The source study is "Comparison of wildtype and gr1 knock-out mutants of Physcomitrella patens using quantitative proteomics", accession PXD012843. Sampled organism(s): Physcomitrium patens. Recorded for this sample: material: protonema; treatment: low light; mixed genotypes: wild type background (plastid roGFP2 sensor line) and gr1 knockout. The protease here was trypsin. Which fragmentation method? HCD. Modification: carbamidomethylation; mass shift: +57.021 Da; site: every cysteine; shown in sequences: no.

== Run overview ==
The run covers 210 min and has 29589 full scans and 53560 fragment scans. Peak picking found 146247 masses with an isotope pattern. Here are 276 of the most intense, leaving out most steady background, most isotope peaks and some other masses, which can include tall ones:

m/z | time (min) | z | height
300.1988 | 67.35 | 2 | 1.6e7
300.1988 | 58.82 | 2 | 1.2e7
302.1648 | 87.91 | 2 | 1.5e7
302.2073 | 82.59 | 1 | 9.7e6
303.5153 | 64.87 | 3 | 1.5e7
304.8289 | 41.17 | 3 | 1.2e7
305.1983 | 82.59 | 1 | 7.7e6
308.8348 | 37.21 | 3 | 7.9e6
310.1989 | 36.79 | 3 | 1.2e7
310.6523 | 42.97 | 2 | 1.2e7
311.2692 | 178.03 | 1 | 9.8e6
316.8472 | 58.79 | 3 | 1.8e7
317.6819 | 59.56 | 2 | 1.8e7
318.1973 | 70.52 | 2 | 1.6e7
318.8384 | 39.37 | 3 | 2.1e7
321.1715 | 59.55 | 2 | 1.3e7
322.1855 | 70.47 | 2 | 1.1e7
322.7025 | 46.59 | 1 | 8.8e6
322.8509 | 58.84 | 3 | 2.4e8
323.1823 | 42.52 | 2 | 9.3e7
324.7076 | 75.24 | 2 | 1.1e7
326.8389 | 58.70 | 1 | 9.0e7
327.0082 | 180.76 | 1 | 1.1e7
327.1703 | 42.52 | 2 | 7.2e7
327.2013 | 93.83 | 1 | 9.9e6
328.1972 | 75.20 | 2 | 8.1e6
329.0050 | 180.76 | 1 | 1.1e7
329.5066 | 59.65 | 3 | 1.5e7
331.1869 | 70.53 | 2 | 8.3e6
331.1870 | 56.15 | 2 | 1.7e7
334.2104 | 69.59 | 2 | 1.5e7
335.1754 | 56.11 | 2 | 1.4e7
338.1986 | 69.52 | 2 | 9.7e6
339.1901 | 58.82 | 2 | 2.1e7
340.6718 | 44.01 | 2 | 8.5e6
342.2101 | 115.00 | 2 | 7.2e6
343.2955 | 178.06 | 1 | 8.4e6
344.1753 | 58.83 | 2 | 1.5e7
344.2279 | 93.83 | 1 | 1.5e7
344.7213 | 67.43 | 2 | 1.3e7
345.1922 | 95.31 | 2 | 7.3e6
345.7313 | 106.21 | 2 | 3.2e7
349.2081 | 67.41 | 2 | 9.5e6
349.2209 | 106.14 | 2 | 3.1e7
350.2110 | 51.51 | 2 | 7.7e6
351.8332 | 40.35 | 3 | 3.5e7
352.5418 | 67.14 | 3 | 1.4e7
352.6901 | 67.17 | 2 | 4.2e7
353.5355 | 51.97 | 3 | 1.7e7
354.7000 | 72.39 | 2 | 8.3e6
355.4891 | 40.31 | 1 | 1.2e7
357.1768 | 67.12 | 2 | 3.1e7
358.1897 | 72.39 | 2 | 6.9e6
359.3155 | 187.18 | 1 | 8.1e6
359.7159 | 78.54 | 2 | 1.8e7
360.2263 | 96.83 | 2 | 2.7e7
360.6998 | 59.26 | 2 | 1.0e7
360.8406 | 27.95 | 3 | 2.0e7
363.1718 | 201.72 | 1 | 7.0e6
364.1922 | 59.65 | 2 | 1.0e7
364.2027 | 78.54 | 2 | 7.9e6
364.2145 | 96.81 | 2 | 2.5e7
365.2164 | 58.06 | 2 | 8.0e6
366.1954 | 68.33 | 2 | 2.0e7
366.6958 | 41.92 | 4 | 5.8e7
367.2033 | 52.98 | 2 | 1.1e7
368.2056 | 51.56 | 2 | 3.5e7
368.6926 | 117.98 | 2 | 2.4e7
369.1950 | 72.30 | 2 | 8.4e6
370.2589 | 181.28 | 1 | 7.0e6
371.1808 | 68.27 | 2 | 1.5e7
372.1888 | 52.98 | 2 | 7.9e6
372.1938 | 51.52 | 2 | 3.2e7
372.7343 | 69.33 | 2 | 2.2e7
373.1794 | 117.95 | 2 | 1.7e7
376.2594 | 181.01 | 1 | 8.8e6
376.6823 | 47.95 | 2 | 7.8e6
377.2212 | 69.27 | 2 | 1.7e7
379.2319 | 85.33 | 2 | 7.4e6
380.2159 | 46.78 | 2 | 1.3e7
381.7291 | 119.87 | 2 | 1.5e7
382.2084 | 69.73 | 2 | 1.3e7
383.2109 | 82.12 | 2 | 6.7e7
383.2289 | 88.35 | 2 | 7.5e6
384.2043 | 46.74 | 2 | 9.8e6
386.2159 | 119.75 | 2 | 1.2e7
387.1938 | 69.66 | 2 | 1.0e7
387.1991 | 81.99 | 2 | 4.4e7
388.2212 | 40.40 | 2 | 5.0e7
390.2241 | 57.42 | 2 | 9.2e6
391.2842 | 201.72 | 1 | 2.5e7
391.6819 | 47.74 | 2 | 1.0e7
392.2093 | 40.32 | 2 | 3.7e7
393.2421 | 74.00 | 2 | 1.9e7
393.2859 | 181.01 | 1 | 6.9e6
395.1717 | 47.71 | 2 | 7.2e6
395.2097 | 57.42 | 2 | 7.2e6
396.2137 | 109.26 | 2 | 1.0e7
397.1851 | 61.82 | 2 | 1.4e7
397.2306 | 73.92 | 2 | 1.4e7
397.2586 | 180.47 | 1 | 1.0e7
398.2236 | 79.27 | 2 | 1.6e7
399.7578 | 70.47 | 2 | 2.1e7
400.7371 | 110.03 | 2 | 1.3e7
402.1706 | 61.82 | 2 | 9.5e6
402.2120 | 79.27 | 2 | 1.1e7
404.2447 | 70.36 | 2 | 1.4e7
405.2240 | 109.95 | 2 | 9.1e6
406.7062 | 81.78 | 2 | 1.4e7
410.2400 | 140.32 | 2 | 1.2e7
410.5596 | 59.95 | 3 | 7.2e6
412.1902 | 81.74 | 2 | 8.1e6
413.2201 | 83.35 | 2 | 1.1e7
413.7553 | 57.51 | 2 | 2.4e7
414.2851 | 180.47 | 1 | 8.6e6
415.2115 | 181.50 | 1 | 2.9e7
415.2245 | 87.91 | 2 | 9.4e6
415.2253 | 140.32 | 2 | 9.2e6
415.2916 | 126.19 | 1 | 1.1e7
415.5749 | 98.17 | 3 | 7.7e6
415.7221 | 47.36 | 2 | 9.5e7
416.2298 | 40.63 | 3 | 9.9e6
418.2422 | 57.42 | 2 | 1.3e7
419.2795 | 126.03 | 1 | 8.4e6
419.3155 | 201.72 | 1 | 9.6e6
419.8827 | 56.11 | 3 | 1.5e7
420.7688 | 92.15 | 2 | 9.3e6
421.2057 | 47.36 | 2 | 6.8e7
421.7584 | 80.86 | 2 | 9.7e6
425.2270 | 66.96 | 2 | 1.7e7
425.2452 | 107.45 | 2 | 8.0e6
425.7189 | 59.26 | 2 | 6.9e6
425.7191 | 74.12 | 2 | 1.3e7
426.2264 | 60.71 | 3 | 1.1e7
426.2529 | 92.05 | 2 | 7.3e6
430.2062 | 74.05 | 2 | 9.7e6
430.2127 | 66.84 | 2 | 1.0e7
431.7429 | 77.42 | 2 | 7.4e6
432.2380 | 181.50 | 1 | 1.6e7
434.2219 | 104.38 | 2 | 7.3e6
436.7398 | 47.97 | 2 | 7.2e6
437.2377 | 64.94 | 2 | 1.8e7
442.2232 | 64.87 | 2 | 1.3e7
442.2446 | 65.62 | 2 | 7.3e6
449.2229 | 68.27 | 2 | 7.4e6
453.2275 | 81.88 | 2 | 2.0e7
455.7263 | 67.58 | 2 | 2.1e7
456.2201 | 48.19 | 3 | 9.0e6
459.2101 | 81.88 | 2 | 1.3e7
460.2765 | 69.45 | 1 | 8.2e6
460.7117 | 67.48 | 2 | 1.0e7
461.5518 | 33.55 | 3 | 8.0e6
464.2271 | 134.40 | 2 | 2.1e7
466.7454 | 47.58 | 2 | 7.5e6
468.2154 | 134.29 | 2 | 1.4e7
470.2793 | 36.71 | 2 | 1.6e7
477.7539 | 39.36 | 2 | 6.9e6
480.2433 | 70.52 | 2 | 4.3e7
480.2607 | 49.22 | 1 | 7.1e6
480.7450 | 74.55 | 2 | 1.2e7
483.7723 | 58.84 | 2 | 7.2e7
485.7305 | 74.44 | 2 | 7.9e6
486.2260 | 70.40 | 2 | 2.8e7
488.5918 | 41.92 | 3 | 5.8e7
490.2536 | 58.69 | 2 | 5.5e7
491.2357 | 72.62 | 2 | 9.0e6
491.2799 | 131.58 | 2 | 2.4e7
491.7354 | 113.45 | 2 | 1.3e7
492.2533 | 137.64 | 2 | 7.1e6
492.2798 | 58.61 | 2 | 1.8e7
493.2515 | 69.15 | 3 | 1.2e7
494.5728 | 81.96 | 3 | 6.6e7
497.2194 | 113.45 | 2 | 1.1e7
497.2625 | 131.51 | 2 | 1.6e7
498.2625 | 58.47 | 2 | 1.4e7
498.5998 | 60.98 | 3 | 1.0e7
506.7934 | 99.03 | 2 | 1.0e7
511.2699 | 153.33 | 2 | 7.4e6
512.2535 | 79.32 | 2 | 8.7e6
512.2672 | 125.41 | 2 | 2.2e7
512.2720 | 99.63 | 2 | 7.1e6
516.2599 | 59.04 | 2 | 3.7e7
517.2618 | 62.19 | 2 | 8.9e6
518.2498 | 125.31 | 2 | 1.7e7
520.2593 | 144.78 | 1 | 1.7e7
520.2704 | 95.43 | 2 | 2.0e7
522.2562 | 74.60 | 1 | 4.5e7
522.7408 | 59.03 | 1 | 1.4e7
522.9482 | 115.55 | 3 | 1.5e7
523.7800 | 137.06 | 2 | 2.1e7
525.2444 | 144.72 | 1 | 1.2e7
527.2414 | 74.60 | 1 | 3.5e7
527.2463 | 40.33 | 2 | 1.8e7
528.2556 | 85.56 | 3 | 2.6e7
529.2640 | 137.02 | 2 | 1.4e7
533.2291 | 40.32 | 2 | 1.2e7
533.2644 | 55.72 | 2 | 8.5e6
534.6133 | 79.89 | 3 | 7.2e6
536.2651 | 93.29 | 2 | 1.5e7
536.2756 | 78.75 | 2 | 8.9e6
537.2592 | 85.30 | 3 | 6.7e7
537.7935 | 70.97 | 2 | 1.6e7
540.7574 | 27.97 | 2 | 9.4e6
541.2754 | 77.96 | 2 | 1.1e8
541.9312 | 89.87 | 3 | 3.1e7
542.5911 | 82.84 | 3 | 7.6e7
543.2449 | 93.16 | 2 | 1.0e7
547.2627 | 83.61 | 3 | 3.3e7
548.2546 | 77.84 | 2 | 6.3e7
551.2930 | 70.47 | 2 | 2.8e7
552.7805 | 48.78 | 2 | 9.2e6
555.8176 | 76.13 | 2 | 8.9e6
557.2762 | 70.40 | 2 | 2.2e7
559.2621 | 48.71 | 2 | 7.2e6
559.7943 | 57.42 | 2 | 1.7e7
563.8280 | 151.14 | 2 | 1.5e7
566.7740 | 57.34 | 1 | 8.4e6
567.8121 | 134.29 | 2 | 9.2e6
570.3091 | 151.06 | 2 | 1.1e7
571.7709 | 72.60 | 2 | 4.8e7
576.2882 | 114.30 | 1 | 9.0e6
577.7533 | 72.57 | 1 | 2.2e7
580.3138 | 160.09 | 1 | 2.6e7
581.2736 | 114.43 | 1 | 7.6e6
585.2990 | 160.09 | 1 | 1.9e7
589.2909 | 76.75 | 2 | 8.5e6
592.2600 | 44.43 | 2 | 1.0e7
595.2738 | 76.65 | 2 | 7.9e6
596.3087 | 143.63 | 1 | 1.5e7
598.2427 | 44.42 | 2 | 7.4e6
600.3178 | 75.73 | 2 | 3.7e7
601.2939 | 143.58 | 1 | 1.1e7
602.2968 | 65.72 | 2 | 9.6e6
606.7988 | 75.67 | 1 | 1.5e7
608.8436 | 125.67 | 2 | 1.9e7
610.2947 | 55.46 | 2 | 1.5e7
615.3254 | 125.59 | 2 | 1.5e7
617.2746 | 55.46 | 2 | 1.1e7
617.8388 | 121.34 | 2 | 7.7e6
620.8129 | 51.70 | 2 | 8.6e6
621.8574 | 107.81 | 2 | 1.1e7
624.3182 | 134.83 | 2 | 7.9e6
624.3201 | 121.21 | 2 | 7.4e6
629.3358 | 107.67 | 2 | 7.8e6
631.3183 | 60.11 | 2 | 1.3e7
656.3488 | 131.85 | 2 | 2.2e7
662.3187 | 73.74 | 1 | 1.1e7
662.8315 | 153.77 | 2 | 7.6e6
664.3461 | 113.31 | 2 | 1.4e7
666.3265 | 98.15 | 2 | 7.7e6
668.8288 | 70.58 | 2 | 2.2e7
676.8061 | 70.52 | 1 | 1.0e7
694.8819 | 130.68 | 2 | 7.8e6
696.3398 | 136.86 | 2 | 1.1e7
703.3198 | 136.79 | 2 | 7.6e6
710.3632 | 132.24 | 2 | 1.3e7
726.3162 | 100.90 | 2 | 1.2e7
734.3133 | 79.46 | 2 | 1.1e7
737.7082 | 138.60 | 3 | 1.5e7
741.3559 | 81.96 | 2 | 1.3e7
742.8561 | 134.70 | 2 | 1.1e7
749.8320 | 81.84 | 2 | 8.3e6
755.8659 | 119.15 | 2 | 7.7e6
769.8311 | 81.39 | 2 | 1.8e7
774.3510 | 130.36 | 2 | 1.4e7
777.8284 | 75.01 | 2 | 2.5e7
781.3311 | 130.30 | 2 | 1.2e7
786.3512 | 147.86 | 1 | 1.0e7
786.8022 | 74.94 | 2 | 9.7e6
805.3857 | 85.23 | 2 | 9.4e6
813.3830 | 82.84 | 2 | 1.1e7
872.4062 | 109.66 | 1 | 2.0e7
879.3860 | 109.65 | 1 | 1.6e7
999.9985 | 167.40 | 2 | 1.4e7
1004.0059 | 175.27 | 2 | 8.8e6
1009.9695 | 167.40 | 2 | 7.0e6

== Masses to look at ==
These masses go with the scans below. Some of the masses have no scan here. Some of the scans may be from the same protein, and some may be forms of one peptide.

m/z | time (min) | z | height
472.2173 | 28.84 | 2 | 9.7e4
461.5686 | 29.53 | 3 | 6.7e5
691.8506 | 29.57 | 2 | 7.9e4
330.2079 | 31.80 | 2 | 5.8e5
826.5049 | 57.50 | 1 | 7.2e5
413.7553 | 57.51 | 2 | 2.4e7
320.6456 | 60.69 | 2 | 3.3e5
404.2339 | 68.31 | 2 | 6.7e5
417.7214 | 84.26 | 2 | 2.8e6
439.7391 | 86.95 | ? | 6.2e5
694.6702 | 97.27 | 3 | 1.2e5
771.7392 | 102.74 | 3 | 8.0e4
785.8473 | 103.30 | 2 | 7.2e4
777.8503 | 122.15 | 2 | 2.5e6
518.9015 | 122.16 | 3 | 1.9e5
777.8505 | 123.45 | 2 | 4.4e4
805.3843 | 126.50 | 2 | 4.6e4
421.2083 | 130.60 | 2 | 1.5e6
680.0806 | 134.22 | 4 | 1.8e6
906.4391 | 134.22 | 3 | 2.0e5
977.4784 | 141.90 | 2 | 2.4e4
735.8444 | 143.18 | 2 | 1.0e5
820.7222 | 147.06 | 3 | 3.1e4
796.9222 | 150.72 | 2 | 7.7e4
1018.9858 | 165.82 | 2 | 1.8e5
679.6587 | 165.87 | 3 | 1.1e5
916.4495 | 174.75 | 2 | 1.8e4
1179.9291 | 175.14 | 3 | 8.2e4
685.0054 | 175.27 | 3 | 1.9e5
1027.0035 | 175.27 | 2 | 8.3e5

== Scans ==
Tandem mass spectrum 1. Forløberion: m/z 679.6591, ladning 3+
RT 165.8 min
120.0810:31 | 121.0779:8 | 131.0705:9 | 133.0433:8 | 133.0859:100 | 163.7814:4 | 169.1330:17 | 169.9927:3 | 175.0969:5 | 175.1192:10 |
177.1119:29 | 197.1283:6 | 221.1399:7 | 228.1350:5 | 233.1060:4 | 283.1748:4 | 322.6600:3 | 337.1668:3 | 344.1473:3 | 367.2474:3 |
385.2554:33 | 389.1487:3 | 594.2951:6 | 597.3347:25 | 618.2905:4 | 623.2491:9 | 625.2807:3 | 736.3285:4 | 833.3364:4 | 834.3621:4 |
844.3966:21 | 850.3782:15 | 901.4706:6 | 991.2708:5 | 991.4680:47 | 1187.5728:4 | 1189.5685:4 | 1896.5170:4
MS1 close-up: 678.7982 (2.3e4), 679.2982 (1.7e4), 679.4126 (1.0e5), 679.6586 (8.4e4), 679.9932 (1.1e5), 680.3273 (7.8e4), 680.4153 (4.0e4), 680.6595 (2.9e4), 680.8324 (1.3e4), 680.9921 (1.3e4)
Top candidate: FSDCILNPVFSCPDPIR, near certain, 99%
Protein: a variant or close relative of glutamine synthetase (LOC112273274, A0A2K1IW52)
Peak assignments:
m/z 991.4680: y8
m/z 385.2554: y3
m/z 120.0810: F immonium
m/z 597.3347: y5
m/z 844.3966: y7
m/z 169.1330: internal PV-CO
m/z 850.3782: b7
m/z 175.1192: y1
m/z 623.2491: b5
m/z 133.0433: C(cam) immonium
m/z 197.1283: internal PV
m/z 594.2951: y10 2+
m/z 228.1350: internal LN
m/z 1187.5728: y10
m/z 736.3285: b6
m/z 833.3364: b7-NH3
m/z 389.1487: internal DCI
m/z 367.2474: y3-H2O

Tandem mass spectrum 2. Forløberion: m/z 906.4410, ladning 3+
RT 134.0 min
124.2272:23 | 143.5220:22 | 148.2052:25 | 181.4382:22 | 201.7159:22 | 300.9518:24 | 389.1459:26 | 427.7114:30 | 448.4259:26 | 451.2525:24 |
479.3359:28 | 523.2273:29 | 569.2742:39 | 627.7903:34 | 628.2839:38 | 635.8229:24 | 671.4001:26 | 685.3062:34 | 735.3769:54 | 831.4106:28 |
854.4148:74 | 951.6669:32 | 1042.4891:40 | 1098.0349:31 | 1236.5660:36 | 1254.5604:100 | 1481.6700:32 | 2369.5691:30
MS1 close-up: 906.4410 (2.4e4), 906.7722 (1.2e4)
Top candidate: GDNHVLVLCEVLNPDSTPHETNTR, very likely, 90%
Protein: glutamine synthetase (LOC112273274, A0A2K1IW52)
Peak assignments:
m/z 1254.5604: y11
m/z 854.4148: y7
m/z 735.3769: b7
m/z 1042.4891: y9
m/z 569.2742: b10 2+
m/z 1236.5660: y11-H2O
m/z 627.7903: y11 2+
m/z 1481.6700: y13
m/z 1098.0349: y19 2+
m/z 427.7114: y7 2+
m/z 523.2273: b5
m/z 389.1459: internal CEV

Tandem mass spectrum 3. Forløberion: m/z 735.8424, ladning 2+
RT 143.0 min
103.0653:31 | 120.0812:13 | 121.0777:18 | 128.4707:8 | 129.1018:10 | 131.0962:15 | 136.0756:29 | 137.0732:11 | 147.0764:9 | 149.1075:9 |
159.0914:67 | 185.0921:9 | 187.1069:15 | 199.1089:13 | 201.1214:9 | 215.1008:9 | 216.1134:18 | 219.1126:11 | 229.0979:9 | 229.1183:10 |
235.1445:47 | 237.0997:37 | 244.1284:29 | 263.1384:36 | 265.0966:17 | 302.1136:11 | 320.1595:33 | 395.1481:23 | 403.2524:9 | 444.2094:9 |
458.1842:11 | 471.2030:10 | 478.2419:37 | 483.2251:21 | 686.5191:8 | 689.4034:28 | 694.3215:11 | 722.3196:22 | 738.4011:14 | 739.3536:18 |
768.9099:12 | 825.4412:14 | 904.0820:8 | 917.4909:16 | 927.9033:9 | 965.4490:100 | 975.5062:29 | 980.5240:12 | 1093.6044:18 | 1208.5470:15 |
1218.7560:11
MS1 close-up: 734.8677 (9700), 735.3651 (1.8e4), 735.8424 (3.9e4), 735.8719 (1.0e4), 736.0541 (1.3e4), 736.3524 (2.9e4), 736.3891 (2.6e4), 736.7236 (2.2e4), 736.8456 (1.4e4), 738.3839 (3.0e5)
Top candidate: VYGWPEGGFPHPQ, near certain, 99%
Protein: glutamine synthetase (LOC112273274, A0A2K1IW52)
Peak assignments:
m/z 965.4490: y9
m/z 159.0914: W immonium
m/z 235.1445: a2
m/z 478.2419: y4
m/z 263.1384: b2
m/z 320.1595: b3
m/z 244.1284: y2
m/z 136.0756: Y immonium
m/z 722.3196: y7-NH3
m/z 483.2251: y9 2+
m/z 739.3536: y7
m/z 1208.5470: y11
m/z 120.0812: F immonium
m/z 147.0764: y1

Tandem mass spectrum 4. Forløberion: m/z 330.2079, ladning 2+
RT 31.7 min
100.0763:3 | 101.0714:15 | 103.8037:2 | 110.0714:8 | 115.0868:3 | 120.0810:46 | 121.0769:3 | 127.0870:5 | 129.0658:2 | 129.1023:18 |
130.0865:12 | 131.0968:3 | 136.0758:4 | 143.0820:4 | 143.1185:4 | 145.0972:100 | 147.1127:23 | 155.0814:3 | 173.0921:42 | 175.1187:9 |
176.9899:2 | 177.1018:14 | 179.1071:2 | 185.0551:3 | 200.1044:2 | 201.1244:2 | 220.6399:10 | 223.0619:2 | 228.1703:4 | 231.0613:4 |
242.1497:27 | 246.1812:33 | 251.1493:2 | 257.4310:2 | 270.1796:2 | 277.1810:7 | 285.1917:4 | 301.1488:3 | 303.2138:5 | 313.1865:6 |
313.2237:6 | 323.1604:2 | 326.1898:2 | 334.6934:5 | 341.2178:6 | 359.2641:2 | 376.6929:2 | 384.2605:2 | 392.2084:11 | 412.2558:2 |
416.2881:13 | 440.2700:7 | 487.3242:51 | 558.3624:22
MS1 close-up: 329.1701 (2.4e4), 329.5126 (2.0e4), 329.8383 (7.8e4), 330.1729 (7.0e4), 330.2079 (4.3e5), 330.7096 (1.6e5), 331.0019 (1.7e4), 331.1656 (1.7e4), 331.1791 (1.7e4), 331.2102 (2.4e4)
Top candidate: TAAGIVK, near certain, 99%
Protein: Protein disulfide-isomerase (LOC112275022, A0A2K1IN50)
Peak assignments:
m/z 145.0972: a2
m/z 487.3242: y5
m/z 173.0921: b2
m/z 246.1812: y2
m/z 242.1497: internal AGI
m/z 147.1127: y1
m/z 558.3624: y6
m/z 129.1023: y1-H2O
m/z 101.0714: internal AG-CO
m/z 416.2881: y4
m/z 130.0865: y1-NH3
m/z 313.1865: internal AAGI
m/z 341.2178: internal AGIV
m/z 228.1703: y2-H2O
m/z 143.0820: internal AA
m/z 301.1488: b4
m/z 115.0868: internal AA-CO
m/z 155.0814: b2-H2O
m/z 270.1796: internal GIV
m/z 129.0658: internal AG
m/z 200.1044: internal AAG
m/z 359.2641: y3

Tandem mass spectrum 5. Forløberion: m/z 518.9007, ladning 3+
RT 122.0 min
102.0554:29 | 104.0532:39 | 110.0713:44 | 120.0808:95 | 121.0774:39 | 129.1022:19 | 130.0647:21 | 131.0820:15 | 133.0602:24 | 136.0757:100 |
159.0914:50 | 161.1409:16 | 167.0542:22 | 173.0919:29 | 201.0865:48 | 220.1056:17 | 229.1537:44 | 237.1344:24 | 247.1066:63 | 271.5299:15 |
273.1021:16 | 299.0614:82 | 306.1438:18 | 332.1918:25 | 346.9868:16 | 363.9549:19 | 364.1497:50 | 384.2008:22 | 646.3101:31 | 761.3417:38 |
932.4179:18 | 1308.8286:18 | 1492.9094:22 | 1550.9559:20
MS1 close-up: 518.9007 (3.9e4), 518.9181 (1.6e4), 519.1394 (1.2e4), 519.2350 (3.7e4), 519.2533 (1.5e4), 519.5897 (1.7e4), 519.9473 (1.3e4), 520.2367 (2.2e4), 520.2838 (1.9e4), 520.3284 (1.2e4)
Top candidate: AEYIWMDGQEGQK, very likely, 90%
Protein: glutamine synthetase (LOC112273274, A0A2K1IW52)
Peak assignments:
m/z 136.0757: Y immonium
m/z 364.1497: b3
m/z 159.0914: W immonium
m/z 201.0865: b2
m/z 104.0532: M immonium
m/z 761.3417: y7
m/z 646.3101: y6
m/z 102.0554: E immonium
m/z 173.0919: a2
m/z 332.1918: y3
m/z 129.1022: y1-H2O

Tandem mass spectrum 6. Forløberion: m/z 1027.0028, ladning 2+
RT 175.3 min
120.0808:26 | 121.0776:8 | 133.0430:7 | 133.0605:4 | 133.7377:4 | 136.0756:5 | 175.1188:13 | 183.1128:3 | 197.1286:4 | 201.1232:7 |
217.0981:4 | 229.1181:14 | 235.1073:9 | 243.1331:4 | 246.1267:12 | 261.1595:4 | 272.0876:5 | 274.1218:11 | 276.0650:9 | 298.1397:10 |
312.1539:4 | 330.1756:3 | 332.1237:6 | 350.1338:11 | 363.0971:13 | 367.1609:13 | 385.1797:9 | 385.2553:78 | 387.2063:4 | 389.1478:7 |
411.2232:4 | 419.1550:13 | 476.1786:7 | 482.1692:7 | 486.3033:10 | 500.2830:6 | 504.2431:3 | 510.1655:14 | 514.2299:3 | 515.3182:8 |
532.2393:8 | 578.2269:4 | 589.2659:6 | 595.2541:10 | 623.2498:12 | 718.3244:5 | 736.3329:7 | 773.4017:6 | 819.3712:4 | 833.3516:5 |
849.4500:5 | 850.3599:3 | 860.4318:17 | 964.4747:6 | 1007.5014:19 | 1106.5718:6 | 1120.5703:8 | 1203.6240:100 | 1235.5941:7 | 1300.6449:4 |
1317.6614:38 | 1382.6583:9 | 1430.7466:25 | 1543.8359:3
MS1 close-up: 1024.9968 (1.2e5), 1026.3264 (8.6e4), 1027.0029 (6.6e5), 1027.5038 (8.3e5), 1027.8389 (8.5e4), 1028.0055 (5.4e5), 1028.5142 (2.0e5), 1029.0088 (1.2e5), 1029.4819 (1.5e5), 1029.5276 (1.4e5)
Top candidate: FSDCILNPVFSCLDPIR, near certain, 99%
Protein: glutamine synthetase (LOC112273274, A0A2K1IW52)
Peak assignments:
m/z 1203.6240: y10
m/z 385.2553: y3
m/z 1317.6614: y11
m/z 120.0808: F immonium
m/z 1430.7466: y12
m/z 1007.5014: y8
m/z 860.4318: y7
m/z 229.1181: internal LD
m/z 510.1655: b4
m/z 175.1188: y1
m/z 363.0971: internal SDC
m/z 246.1267: internal CI-CO
m/z 623.2498: b5
m/z 274.1218: internal CI
m/z 350.1338: b3
m/z 595.2541: a5
m/z 276.0650: internal DC
m/z 235.1073: b2
m/z 133.0430: C(cam) immonium
m/z 389.1478: internal DCI
m/z 476.1786: internal SDCI
m/z 736.3329: b6
m/z 201.1232: internal LD-CO
m/z 482.1692: a4
m/z 1106.5718: y9
m/z 773.4017: y6
m/z 332.1237: b3-H2O
m/z 500.2830: y4
m/z 833.3516: b7-NH3
m/z 718.3244: b6-H2O
m/z 197.1286: internal PV
m/z 1300.6449: y11-NH3
m/z 387.2063: internal CIL
m/z 217.0981: b2-H2O
m/z 1543.8359: y13

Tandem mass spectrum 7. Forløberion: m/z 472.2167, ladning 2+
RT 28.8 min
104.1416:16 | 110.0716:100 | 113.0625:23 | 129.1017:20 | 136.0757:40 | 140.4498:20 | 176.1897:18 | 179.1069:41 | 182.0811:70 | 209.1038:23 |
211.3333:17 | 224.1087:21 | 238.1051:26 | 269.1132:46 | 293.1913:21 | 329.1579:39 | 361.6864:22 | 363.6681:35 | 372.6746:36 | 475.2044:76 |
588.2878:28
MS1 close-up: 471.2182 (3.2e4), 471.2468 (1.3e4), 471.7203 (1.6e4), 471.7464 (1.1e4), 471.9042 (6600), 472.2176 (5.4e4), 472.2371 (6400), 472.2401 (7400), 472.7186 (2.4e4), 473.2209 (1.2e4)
Top candidate: HAEHISSY, near certain, 99%
Protein: a variant or close relative of glutamine synthetase (LOC112273274, A0A2K1IW52)
Peak assignments:
m/z 110.0716: H immonium
m/z 475.2044: b4
m/z 182.0811: y1
m/z 269.1132: y2
m/z 136.0757: Y immonium
m/z 329.1579: b6-H2O 2+
m/z 372.6746: b7-H2O 2+
m/z 588.2878: b5
m/z 238.1051: b4 2+
m/z 209.1038: b2

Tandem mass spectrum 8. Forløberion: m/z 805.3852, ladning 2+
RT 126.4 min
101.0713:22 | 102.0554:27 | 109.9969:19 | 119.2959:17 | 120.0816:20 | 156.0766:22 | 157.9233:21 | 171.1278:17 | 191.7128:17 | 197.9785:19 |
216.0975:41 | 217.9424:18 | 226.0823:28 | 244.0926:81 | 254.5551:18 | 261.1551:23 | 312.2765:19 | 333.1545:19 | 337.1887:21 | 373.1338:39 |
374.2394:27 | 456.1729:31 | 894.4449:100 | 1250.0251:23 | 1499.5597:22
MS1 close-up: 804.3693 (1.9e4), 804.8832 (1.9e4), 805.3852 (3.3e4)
Top candidate: NEETLQPEMYLNK at M+1, very likely, 90%
Protein: uracil phosphoribosyltransferase (LOC112286473, A0A2K1K4D0)
Peak assignments:
m/z 894.4449: y7
m/z 244.0926: b2
m/z 216.0975: a2
m/z 373.1338: b3
m/z 456.1729: b4-H2O
m/z 226.0823: b2-H2O
m/z 102.0554: E immonium
m/z 374.2394: y3
m/z 261.1551: y2
m/z 101.0713: Q immonium

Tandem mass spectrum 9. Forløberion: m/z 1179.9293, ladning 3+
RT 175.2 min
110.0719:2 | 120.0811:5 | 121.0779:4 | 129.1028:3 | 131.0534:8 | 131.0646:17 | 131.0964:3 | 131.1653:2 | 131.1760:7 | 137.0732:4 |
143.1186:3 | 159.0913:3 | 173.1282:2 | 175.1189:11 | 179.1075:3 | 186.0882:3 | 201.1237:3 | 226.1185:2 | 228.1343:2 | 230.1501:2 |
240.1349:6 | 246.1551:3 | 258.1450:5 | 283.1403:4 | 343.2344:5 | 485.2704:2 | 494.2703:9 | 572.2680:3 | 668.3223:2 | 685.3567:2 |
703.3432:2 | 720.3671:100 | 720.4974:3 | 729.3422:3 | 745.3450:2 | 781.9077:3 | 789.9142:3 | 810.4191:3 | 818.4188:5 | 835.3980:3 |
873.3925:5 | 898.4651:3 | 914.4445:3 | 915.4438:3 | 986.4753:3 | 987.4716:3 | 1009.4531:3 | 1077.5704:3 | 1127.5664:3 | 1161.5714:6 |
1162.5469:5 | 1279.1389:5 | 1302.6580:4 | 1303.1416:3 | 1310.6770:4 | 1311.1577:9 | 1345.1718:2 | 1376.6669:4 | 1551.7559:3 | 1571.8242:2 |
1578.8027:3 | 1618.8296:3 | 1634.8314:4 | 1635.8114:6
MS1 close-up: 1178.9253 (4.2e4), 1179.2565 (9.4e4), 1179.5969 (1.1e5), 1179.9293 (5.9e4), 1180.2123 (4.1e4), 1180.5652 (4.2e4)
Top candidate: ISGINAEVM[Oxidation]PGQWEFQIGPAGPLEVGDHVMIAR at M+3, very likely, 85%
Protein: glutamine synthetase (LOC112273274, A0A2K1IW52)
Peak assignments:
m/z 175.1189: y1
m/z 1161.5714: y21 2+
m/z 240.1349: b3-H2O
m/z 258.1450: b3
m/z 120.0811: F immonium
m/z 1302.6580: y24 2+
m/z 1618.8296: y16
m/z 915.4438: b9-NH3 13C
m/z 914.4445: b9-NH3
m/z 246.1551: y2
m/z 898.4651: y8
m/z 201.1237: b2
m/z 159.0913: W immonium
m/z 173.1282: a2
m/z 668.3223: b7-NH3
m/z 685.3567: b7
m/z 485.2704: b5
m/z 110.0719: H immonium
m/z 230.1501: a3

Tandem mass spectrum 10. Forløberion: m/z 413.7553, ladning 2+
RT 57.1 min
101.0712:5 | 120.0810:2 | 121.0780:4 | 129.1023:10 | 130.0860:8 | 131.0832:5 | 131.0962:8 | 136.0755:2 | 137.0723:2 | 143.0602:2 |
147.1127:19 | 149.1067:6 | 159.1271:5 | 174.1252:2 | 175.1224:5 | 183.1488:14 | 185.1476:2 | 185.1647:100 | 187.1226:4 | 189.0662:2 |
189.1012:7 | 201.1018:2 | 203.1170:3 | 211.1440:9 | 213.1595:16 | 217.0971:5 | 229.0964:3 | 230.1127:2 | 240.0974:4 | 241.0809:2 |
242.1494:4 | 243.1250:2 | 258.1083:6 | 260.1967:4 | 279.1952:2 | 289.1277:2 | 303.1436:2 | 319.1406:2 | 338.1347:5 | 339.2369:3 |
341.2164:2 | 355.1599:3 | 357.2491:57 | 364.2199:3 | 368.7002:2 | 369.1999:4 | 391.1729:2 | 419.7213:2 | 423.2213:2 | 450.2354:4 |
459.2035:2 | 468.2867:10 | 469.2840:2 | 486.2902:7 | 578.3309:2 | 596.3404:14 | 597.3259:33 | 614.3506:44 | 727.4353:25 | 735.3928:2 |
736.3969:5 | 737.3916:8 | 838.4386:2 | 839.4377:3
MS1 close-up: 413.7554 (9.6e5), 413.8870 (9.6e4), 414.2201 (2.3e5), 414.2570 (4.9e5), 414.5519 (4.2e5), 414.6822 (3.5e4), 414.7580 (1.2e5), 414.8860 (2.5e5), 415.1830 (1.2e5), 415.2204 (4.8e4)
Top candidate: VIQEPIK, near certain, 99%
Protein: glutamine synthetase (LOC112273274, A0A2K1IW52)
Peak assignments:
m/z 185.1647: a2
m/z 357.2491: y3
m/z 614.3506: y5
m/z 597.3259: y5-NH3
m/z 727.4353: y6
m/z 147.1127: y1
m/z 213.1595: b2
m/z 596.3404: y5-H2O
m/z 183.1488: internal PI-CO
m/z 129.1023: y1-H2O
m/z 211.1440: internal PI
m/z 130.0860: y1-NH3
m/z 486.2902: y4
m/z 258.1083: internal QE
m/z 101.0712: Q immonium
m/z 242.1494: internal IQ
m/z 260.1967: y2
m/z 240.0974: internal QE-H2O
m/z 355.1599: internal QEP
m/z 339.2369: y3-H2O
m/z 364.2199: y6 2+
m/z 230.1127: internal QE-CO
m/z 341.2164: b3

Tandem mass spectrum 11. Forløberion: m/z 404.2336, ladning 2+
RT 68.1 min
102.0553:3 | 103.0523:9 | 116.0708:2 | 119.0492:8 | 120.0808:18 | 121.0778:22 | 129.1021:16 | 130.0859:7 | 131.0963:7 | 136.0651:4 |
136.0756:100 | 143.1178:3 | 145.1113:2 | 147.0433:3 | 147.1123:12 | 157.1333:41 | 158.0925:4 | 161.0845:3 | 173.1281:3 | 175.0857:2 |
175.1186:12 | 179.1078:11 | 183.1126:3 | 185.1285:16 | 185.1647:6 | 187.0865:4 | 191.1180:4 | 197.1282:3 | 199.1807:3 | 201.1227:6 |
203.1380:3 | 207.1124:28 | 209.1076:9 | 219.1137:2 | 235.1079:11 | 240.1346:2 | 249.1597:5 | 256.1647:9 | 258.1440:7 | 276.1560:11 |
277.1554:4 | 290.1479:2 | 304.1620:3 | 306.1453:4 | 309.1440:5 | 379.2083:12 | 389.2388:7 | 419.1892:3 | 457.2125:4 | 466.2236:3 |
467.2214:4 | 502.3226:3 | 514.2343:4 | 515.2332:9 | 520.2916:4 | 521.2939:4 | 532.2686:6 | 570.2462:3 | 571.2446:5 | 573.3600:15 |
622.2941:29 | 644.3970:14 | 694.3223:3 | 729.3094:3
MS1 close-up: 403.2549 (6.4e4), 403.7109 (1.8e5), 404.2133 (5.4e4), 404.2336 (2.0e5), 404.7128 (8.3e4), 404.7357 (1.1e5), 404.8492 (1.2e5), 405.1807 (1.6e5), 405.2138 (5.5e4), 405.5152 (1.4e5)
Top candidate: YAALIEK, near certain, 99%
Protein: L-ascorbate peroxidase (LOC112273380, Q8GU36)
Peak assignments:
m/z 136.0756: Y immonium
m/z 207.1124: a2
m/z 129.1021: y1-H2O
m/z 573.3600: y5
m/z 644.3970: y6
m/z 147.1123: y1
m/z 235.1079: b2
m/z 276.1560: y2
m/z 256.1647: internal AAL
m/z 389.2388: y3
m/z 258.1440: y2-H2O
m/z 130.0859: y1-NH3
m/z 306.1453: b3
m/z 502.3226: y4
m/z 102.0553: E immonium

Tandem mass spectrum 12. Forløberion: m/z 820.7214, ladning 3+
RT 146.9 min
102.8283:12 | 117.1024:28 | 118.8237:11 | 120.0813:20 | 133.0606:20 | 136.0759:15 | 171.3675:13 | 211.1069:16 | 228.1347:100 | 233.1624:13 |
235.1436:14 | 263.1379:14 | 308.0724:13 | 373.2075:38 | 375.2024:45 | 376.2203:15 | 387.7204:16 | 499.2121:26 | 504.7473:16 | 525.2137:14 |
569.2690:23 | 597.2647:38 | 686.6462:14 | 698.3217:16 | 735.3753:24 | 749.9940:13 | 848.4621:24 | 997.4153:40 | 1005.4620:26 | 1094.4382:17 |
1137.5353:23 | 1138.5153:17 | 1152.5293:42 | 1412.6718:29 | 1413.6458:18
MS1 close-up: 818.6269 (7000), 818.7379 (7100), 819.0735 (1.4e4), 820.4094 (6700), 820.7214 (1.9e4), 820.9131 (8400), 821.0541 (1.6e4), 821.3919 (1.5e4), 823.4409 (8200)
Compared with scan 2, this peptide measures about 257.16 Da lighter. The peaks in common include scan 2's b7 and b10 2+. Moved by the same mass, divided by the ion's charge: that scan's y7 to 597.2647 (y5 here), y11 to 997.4153 (y9 here), y11 2+ to 499.2121 (y9 2+ here).
Top candidate: GDNHVLVLCEVLNPDSTPHETN, very likely, 90%
Protein: glutamine synthetase (LOC112273274, A0A2K1IW52)
Peak assignments:
m/z 997.4153: y9
m/z 597.2647: y5
m/z 499.2121: y9 2+
m/z 848.4621: b8
m/z 735.3753: b7
m/z 1137.5353: b10
m/z 569.2690: b10 2+
m/z 133.0606: y1
m/z 1094.4382: y10-NH3
m/z 504.7473: b9 2+

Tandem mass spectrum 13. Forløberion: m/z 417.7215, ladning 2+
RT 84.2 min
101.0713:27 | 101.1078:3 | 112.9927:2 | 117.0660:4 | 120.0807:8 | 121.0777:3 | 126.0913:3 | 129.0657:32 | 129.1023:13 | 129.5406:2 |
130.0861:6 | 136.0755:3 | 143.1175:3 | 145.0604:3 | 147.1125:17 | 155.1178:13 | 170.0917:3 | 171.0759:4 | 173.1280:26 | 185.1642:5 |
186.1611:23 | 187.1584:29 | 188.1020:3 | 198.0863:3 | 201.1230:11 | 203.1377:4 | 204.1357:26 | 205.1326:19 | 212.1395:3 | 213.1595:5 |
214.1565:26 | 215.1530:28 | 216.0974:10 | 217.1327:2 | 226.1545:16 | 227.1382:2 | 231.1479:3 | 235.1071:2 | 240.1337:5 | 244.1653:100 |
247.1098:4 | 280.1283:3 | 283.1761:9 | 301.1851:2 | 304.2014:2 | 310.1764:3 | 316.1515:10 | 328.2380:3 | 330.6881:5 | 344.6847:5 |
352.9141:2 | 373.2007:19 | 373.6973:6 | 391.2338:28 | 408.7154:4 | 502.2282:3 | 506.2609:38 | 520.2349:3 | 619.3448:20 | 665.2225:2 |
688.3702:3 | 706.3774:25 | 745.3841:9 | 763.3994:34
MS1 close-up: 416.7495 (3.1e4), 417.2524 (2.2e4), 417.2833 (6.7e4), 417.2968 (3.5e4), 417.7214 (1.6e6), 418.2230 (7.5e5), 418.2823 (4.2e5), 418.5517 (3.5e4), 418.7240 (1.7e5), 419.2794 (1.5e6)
Top candidate: AGSLDFPK, near certain, 99%
Protein: glutamine synthetase (LOC112273274, A0A2K1IW52)
Peak assignments:
m/z 244.1653: y2
m/z 506.2609: y4
m/z 763.3994: y7
m/z 129.0657: b2
m/z 391.2338: y3
m/z 101.0713: a2
m/z 173.1280: internal SL-CO
m/z 706.3774: y6
m/z 619.3448: y5
m/z 373.2007: y7-H2O 2+
m/z 147.1125: y1
m/z 226.1545: y2-H2O
m/z 129.1023: y1-H2O
m/z 201.1230: internal SL
m/z 316.1515: internal SLD
m/z 216.0974: b3
m/z 745.3841: y7-H2O
m/z 120.0807: F immonium
m/z 130.0861: y1-NH3
m/z 344.6847: y6-H2O 2+
m/z 117.0660: internal GS-CO
m/z 408.7154: parent-H2O 2+
m/z 145.0604: internal GS
m/z 188.1020: a3
m/z 688.3702: y6-H2O
m/z 310.1764: y5 2+
m/z 198.0863: b3-H2O
m/z 101.1078: K immonium
m/z 227.1382: y2-NH3

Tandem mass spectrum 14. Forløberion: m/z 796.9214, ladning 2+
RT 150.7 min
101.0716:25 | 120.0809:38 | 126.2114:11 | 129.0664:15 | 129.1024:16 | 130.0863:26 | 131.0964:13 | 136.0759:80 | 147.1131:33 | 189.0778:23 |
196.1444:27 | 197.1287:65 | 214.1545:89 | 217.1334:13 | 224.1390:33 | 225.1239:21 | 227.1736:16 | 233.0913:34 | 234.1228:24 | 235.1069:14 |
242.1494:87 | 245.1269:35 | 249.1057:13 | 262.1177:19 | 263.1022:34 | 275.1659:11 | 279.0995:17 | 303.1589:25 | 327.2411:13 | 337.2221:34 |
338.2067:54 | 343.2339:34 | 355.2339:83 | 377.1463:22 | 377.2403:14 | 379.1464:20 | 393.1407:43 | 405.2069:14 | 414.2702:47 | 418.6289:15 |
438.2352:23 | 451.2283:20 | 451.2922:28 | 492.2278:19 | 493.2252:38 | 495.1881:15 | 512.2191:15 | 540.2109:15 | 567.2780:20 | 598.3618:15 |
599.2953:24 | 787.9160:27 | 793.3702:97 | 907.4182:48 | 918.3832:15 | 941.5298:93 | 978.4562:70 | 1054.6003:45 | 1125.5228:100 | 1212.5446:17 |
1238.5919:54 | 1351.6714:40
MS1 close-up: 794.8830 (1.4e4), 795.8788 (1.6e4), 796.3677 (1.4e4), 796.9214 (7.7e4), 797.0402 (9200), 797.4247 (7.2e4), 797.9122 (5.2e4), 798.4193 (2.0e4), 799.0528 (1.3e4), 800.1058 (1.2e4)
Top candidate: QLLLFANPEEYQK, near certain, 99%
Protein: Protein disulfide-isomerase (LOC112275022, A0A2K1IN50)
Peak assignments:
m/z 1125.5228: y9
m/z 793.3702: y6
m/z 214.1545: a2
m/z 242.1494: b2
m/z 355.2339: b3
m/z 136.0759: Y immonium
m/z 978.4562: y8
m/z 1238.5919: y10
m/z 338.2067: b3-NH3
m/z 907.4182: y7
m/z 1351.6714: y11
m/z 120.0809: F immonium
m/z 337.2221: b3-H2O
m/z 147.1131: y1
m/z 224.1390: b2-H2O
m/z 451.2922: b4-NH3
m/z 787.9160: parent-H2O 2+
m/z 130.0863: y1-NH3
m/z 101.0716: a1
m/z 438.2352: y3
m/z 225.1239: b2-NH3
m/z 567.2780: y4
m/z 227.1736: internal LL
m/z 129.1024: y1-H2O
m/z 598.3618: b5-NH3
m/z 327.2411: a3
m/z 275.1659: y2

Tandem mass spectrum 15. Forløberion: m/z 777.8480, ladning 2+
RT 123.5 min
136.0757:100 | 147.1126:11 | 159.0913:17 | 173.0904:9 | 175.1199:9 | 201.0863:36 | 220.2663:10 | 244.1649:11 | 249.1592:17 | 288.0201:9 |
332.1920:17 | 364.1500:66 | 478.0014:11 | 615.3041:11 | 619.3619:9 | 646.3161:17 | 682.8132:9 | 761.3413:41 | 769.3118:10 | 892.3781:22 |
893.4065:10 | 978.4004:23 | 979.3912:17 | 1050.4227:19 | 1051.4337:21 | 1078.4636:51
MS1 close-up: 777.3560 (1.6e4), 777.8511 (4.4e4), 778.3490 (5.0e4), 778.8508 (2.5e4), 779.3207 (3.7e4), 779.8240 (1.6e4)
The same neutral mass as scan 5, in a different charge state. The peaks in common include scan 5's b2, b3, y3, y6 and y7.
Top candidate: AEYIWMDGQEGQK, near certain, 99%
Protein: glutamine synthetase (LOC112273274, A0A2K1IW52)
Peak assignments:
m/z 136.0757: Y immonium
m/z 364.1500: b3
m/z 1078.4636: y9
m/z 761.3413: y7
m/z 201.0863: b2
m/z 892.3781: y8
m/z 159.0913: W immonium
m/z 332.1920: y3
m/z 646.3161: y6
m/z 147.1126: y1
m/z 173.0904: a2

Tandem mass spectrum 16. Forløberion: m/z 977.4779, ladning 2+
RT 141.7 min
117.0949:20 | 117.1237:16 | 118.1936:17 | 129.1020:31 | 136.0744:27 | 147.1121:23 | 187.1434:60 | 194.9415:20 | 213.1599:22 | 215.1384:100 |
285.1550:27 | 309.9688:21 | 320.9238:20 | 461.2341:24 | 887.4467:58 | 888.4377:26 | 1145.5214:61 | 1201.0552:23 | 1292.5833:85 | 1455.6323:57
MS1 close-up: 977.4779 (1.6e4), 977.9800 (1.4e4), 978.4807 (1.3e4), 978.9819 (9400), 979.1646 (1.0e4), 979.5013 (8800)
Top candidate: TLVNAYFEEPDTIQGEK, very likely, 90%
Protein: EF1Bgamma class glutathione S-transferase (EF1Bgamma2, A9RWY6)
Peak assignments:
m/z 215.1384: b2
m/z 1292.5833: y11
m/z 1145.5214: y10
m/z 187.1434: a2
m/z 887.4467: y8
m/z 129.1020: y1-H2O
m/z 285.1550: internal VNA
m/z 136.0744: Y immonium
m/z 461.2341: y4
m/z 147.1121: y1
m/z 213.1599: internal LV

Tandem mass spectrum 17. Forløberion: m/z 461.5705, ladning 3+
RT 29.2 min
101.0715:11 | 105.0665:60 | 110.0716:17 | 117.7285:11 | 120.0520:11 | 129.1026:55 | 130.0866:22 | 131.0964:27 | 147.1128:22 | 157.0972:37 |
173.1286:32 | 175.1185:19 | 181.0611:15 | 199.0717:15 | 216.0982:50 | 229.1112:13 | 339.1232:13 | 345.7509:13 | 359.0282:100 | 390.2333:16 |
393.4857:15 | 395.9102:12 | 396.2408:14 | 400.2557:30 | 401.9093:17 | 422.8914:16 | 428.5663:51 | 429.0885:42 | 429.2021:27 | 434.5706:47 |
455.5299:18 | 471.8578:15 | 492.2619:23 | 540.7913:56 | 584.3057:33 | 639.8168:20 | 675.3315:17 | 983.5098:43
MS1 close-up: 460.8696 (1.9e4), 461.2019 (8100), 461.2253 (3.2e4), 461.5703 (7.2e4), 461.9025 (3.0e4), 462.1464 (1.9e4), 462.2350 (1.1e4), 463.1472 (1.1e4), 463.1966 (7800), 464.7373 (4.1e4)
Top candidate: SQSPPKENDGPVK, very likely, 90%
Protein: Protein disulfide-isomerase (LOC112275022, A0A2K1IN50)
Peak assignments:
m/z 540.7913: y10 2+
m/z 129.1026: y1-H2O
m/z 216.0982: b2
m/z 983.5098: y9
m/z 584.3057: y11 2+
m/z 400.2557: y4
m/z 492.2619: y9 2+
m/z 147.1128: y1
m/z 130.0866: y1-NH3
m/z 639.8168: y12-NH3 2+
m/z 199.0717: b2-NH3
m/z 101.0715: Q immonium

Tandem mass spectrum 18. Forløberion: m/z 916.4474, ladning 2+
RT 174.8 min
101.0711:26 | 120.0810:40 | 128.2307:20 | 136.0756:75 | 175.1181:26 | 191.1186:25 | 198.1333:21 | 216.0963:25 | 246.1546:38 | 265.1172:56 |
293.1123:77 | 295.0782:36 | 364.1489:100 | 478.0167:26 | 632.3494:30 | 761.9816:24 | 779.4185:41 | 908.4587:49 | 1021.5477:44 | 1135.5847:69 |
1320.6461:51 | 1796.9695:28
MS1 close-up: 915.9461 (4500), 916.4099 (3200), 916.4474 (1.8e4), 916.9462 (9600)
Top candidate: YEAFGQNLEFSWLAR at M+1, near certain, 99%
Protein: Coenzyme Q-binding protein COQ10 START domain-containing protein (LOC112278177, A0A7I4CUJ3)
Peak assignments:
m/z 364.1489: b3
m/z 293.1123: b2
m/z 136.0756: Y immonium
m/z 1135.5847: y9
m/z 265.1172: a2
m/z 908.4587: y7
m/z 1021.5477: y8
m/z 779.4185: y6
m/z 120.0810: F immonium
m/z 246.1546: y2
m/z 632.3494: y5
m/z 101.0711: Q immonium
m/z 175.1181: y1

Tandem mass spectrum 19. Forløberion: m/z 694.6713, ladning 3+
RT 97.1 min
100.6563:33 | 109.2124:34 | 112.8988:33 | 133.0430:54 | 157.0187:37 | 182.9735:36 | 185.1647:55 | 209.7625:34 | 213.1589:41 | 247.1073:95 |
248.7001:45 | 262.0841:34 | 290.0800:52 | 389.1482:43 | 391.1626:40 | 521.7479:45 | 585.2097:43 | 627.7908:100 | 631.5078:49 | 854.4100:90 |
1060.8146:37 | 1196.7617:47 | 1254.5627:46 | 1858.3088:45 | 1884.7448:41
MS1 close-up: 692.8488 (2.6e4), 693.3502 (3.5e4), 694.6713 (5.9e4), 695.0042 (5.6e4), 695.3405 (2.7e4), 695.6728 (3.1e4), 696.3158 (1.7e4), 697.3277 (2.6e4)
Against scan 2, the neutral mass is about 635.31 Da lighter. The peaks in common include that scan's y7, y11 and y11 2+.
Top candidate: VLCEVLNPDSTPHETNTR, toss-up, 60%
Protein: glutamine synthetase (LOC112273274, A0A2K1IW52), if the peptide is right
Peak assignments:
m/z 627.7908: y11 2+
m/z 854.4100: y7
m/z 185.1647: a2
m/z 133.0430: C(cam) immonium
m/z 1254.5627: y11
m/z 521.7479: y9 2+
m/z 389.1482: internal CEV
m/z 213.1589: b2

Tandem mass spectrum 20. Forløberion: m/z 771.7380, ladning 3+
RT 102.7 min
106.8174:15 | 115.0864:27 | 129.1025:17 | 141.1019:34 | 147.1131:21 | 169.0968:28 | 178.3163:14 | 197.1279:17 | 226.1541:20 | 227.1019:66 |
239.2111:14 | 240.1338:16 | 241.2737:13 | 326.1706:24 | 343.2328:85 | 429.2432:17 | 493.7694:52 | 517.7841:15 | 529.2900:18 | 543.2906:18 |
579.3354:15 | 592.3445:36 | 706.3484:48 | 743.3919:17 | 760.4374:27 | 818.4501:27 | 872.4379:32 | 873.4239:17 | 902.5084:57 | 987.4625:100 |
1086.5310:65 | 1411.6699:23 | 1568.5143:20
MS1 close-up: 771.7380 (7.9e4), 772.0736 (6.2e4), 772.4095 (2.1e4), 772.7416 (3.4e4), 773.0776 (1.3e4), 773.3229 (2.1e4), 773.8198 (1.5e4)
Top candidate: AAPAPKPTPAPEVVDEEEAAPVK, very likely, 90%
Protein: EF1Bgamma class glutathione S-transferase (EF1Bgamma2, A9RWY6)
Peak assignments:
m/z 987.4625: y9
m/z 343.2328: y3
m/z 227.1019: internal PE
m/z 1086.5310: y10
m/z 902.5084: b10
m/z 706.3484: y13 2+
m/z 592.3445: internal PAPKPT
m/z 141.1019: internal AP-CO
m/z 872.4379: y8
m/z 169.0968: internal AP
m/z 115.0864: a2
m/z 326.1706: internal PEV
m/z 147.1131: y1
m/z 226.1541: internal PK
m/z 129.1025: y1-H2O
m/z 743.3919: y7
m/z 197.1279: internal PV
m/z 240.1338: b3

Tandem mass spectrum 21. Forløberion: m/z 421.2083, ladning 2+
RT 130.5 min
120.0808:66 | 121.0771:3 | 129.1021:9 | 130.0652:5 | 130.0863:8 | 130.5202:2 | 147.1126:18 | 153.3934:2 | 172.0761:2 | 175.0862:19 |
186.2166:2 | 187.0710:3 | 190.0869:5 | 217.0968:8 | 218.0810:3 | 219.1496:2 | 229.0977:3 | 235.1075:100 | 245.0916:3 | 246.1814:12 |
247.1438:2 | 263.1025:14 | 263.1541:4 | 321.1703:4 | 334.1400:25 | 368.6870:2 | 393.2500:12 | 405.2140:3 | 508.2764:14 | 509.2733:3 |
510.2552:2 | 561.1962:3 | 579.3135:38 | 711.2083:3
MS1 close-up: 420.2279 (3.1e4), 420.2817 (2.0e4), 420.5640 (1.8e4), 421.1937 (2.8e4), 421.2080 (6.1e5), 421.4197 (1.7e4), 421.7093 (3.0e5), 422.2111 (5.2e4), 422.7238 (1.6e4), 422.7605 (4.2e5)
Top candidate: DFADFVK, near certain, 99%
Protein: Protein disulfide-isomerase (LOC112275022, A0A2K1IN50)
Peak assignments:
m/z 235.1075: a2
m/z 120.0808: F immonium
m/z 579.3135: y5
m/z 334.1400: b3
m/z 147.1126: y1
m/z 508.2764: y4
m/z 263.1025: b2
m/z 246.1814: y2
m/z 393.2500: y3
m/z 129.1021: y1-H2O
m/z 130.0863: y1-NH3
m/z 187.0710: internal AD
m/z 245.0916: b2-H2O
m/z 247.1438: internal FV
m/z 219.1496: internal FV-CO

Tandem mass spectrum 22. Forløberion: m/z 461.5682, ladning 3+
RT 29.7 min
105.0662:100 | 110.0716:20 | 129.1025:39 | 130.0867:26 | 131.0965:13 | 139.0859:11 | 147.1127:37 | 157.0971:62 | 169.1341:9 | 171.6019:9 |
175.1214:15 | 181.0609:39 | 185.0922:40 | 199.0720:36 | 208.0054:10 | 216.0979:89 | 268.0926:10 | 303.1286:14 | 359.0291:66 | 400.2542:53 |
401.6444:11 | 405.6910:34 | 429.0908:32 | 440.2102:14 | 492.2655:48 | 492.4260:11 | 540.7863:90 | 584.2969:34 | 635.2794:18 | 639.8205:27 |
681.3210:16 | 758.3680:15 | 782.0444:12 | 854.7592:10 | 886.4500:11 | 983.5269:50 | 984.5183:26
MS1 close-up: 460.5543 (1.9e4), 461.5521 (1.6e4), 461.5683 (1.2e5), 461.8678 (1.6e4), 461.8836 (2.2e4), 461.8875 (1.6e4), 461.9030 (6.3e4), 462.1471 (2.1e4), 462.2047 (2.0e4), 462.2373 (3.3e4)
Same precursor as scan 17. The peaks in common include that scan's b2, y1, y4, y9, y9 2+, y10 2+ and y11 2+.
Top candidate: SQSPPKENDGPVK, near certain, 99%
Protein: Protein disulfide-isomerase (LOC112275022, A0A2K1IN50)
Peak assignments:
m/z 540.7863: y10 2+
m/z 216.0979: b2
m/z 157.0971: internal SP-CO
m/z 400.2542: y4
m/z 983.5269: y9
m/z 492.2655: y9 2+
m/z 185.0922: internal SP
m/z 129.1025: y1-H2O
m/z 147.1127: y1
m/z 199.0720: b2-NH3
m/z 584.2969: y11 2+
m/z 639.8205: y12-NH3 2+
m/z 130.0867: y1-NH3
m/z 681.3210: internal PPKEND
m/z 758.3680: y7
m/z 303.1286: b3
m/z 886.4500: y8

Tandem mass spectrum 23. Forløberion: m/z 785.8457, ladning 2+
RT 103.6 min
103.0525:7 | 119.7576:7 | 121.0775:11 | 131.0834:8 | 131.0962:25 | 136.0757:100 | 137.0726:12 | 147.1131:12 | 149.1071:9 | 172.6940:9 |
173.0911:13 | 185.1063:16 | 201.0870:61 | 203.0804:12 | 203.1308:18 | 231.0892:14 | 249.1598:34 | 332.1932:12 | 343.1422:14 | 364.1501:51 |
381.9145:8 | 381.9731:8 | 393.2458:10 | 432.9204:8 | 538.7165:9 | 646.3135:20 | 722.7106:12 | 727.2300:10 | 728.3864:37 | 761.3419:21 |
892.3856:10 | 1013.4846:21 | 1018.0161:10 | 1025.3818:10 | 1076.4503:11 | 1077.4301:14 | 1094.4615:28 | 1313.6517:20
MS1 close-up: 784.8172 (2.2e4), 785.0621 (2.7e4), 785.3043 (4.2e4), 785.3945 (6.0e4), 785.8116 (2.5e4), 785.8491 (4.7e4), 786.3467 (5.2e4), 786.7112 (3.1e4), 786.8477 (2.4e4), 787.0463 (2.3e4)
Relative to scan 15, the neutral mass is about 16.00 Da heavier. Recurring here: scan 15's b2, b3, y1, y3, y6 and y7. Shifted by that mass: scan 15's y9 to 1094.4615.
Top candidate: AEYIWM[Oxidation]DGQEGQK, very likely, 90%; else AEYIW[Oxidation]MDGQEGQK, long shot, 10%
The site of the modification is ambiguous.
Protein: glutamine synthetase (LOC112273274, A0A2K1IW52)
Peak assignments under the best match:
m/z 136.0757: Y immonium
m/z 201.0870: b2
m/z 364.1501: b3
m/z 1094.4615: y9
m/z 761.3419: y7
m/z 646.3135: y6
m/z 1077.4301: y9-NH3
m/z 173.0911: a2
m/z 332.1932: y3
m/z 147.1131: y1
m/z 1076.4503: y9-H2O

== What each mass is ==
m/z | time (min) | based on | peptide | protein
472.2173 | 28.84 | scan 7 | HAEHISSY | a variant or close relative of glutamine synthetase (A0A2K1IW52)
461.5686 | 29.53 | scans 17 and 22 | SQSPPKENDGPVK | Protein disulfide-isomerase (A0A2K1IN50)
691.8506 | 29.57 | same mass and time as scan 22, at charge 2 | SQSPPKENDGPVK | Protein disulfide-isomerase (A0A2K1IN50)
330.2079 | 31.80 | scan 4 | TAAGIVK | Protein disulfide-isomerase (A0A2K1IN50)
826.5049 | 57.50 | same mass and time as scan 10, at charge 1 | VIQEPIK | glutamine synthetase (A0A2K1IW52)
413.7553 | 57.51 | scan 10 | VIQEPIK | glutamine synthetase (A0A2K1IW52)
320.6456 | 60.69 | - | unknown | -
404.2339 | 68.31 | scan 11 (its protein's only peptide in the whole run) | YAALIEK | L-ascorbate peroxidase (Q8GU36) (rests on one peptide)
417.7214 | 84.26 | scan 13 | AGSLDFPK | glutamine synthetase (A0A2K1IW52)
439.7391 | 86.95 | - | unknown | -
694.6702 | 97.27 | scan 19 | VLCEVLNPDSTPHETNTR (uncertain) | glutamine synthetase (A0A2K1IW52), if the peptide is right
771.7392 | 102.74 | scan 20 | AAPAPKPTPAPEVVDEEEAAPVK | EF1Bgamma2
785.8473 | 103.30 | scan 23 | AEYIWM[Oxidation]DGQEGQK (site uncertain) | glutamine synthetase (A0A2K1IW52)
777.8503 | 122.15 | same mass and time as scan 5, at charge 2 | AEYIWMDGQEGQK | glutamine synthetase (A0A2K1IW52)
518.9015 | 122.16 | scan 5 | AEYIWMDGQEGQK | glutamine synthetase (A0A2K1IW52)
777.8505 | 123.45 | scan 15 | AEYIWMDGQEGQK | glutamine synthetase (A0A2K1IW52)
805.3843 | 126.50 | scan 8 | NEETLQPEMYLNK at M+1 | uracil phosphoribosyltransferase (A0A2K1K4D0)
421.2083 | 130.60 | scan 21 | DFADFVK | Protein disulfide-isomerase (A0A2K1IN50)
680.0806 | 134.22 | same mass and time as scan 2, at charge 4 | GDNHVLVLCEVLNPDSTPHETNTR | glutamine synthetase (A0A2K1IW52)
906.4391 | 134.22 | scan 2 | GDNHVLVLCEVLNPDSTPHETNTR | glutamine synthetase (A0A2K1IW52)
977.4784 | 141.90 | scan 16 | TLVNAYFEEPDTIQGEK | EF1Bgamma2
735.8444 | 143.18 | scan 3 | VYGWPEGGFPHPQ | glutamine synthetase (A0A2K1IW52)
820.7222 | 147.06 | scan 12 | GDNHVLVLCEVLNPDSTPHETN | glutamine synthetase (A0A2K1IW52)
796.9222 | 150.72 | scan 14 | QLLLFANPEEYQK | Protein disulfide-isomerase (A0A2K1IN50)
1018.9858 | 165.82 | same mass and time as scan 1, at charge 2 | FSDCILNPVFSCPDPIR | a variant or close relative of glutamine synthetase (A0A2K1IW52)
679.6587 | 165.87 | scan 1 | FSDCILNPVFSCPDPIR | a variant or close relative of glutamine synthetase (A0A2K1IW52)
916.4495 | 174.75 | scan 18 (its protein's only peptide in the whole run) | YEAFGQNLEFSWLAR at M+1 | Coenzyme Q-binding protein COQ10 START domain-containing protein (A0A7I4CUJ3) (rests on one peptide)
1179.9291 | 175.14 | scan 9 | ISGINAEVM[Oxidation]PGQWEFQIGPAGPLEVGDHVMIAR at M+3 | glutamine synthetase (A0A2K1IW52)
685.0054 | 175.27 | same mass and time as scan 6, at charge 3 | FSDCILNPVFSCLDPIR | glutamine synthetase (A0A2K1IW52)
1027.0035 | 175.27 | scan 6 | FSDCILNPVFSCLDPIR | glutamine synthetase (A0A2K1IW52)

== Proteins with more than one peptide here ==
- Scans 1, 2, 3, 5, 6, 7, 9, 10, 12, 13, 15 and 23: 10 peptides of glutamine synthetase (LOC112273274, A0A2K1IW52) or of its close relatives. Scan 19 may belong here too.
- Scans 4, 14, 17, 21 and 22: 4 peptides of Protein disulfide-isomerase (LOC112275022, A0A2K1IN50). These scans cover residues 76-82, 296-308, 394-406 and 499-505 of its 572 residues.
- Scans 16 and 20: 2 peptides of EF1Bgamma class glutathione S-transferase (EF1Bgamma2, A9RWY6). These scans cover residues 244-266 and 404-420 of its 428 residues.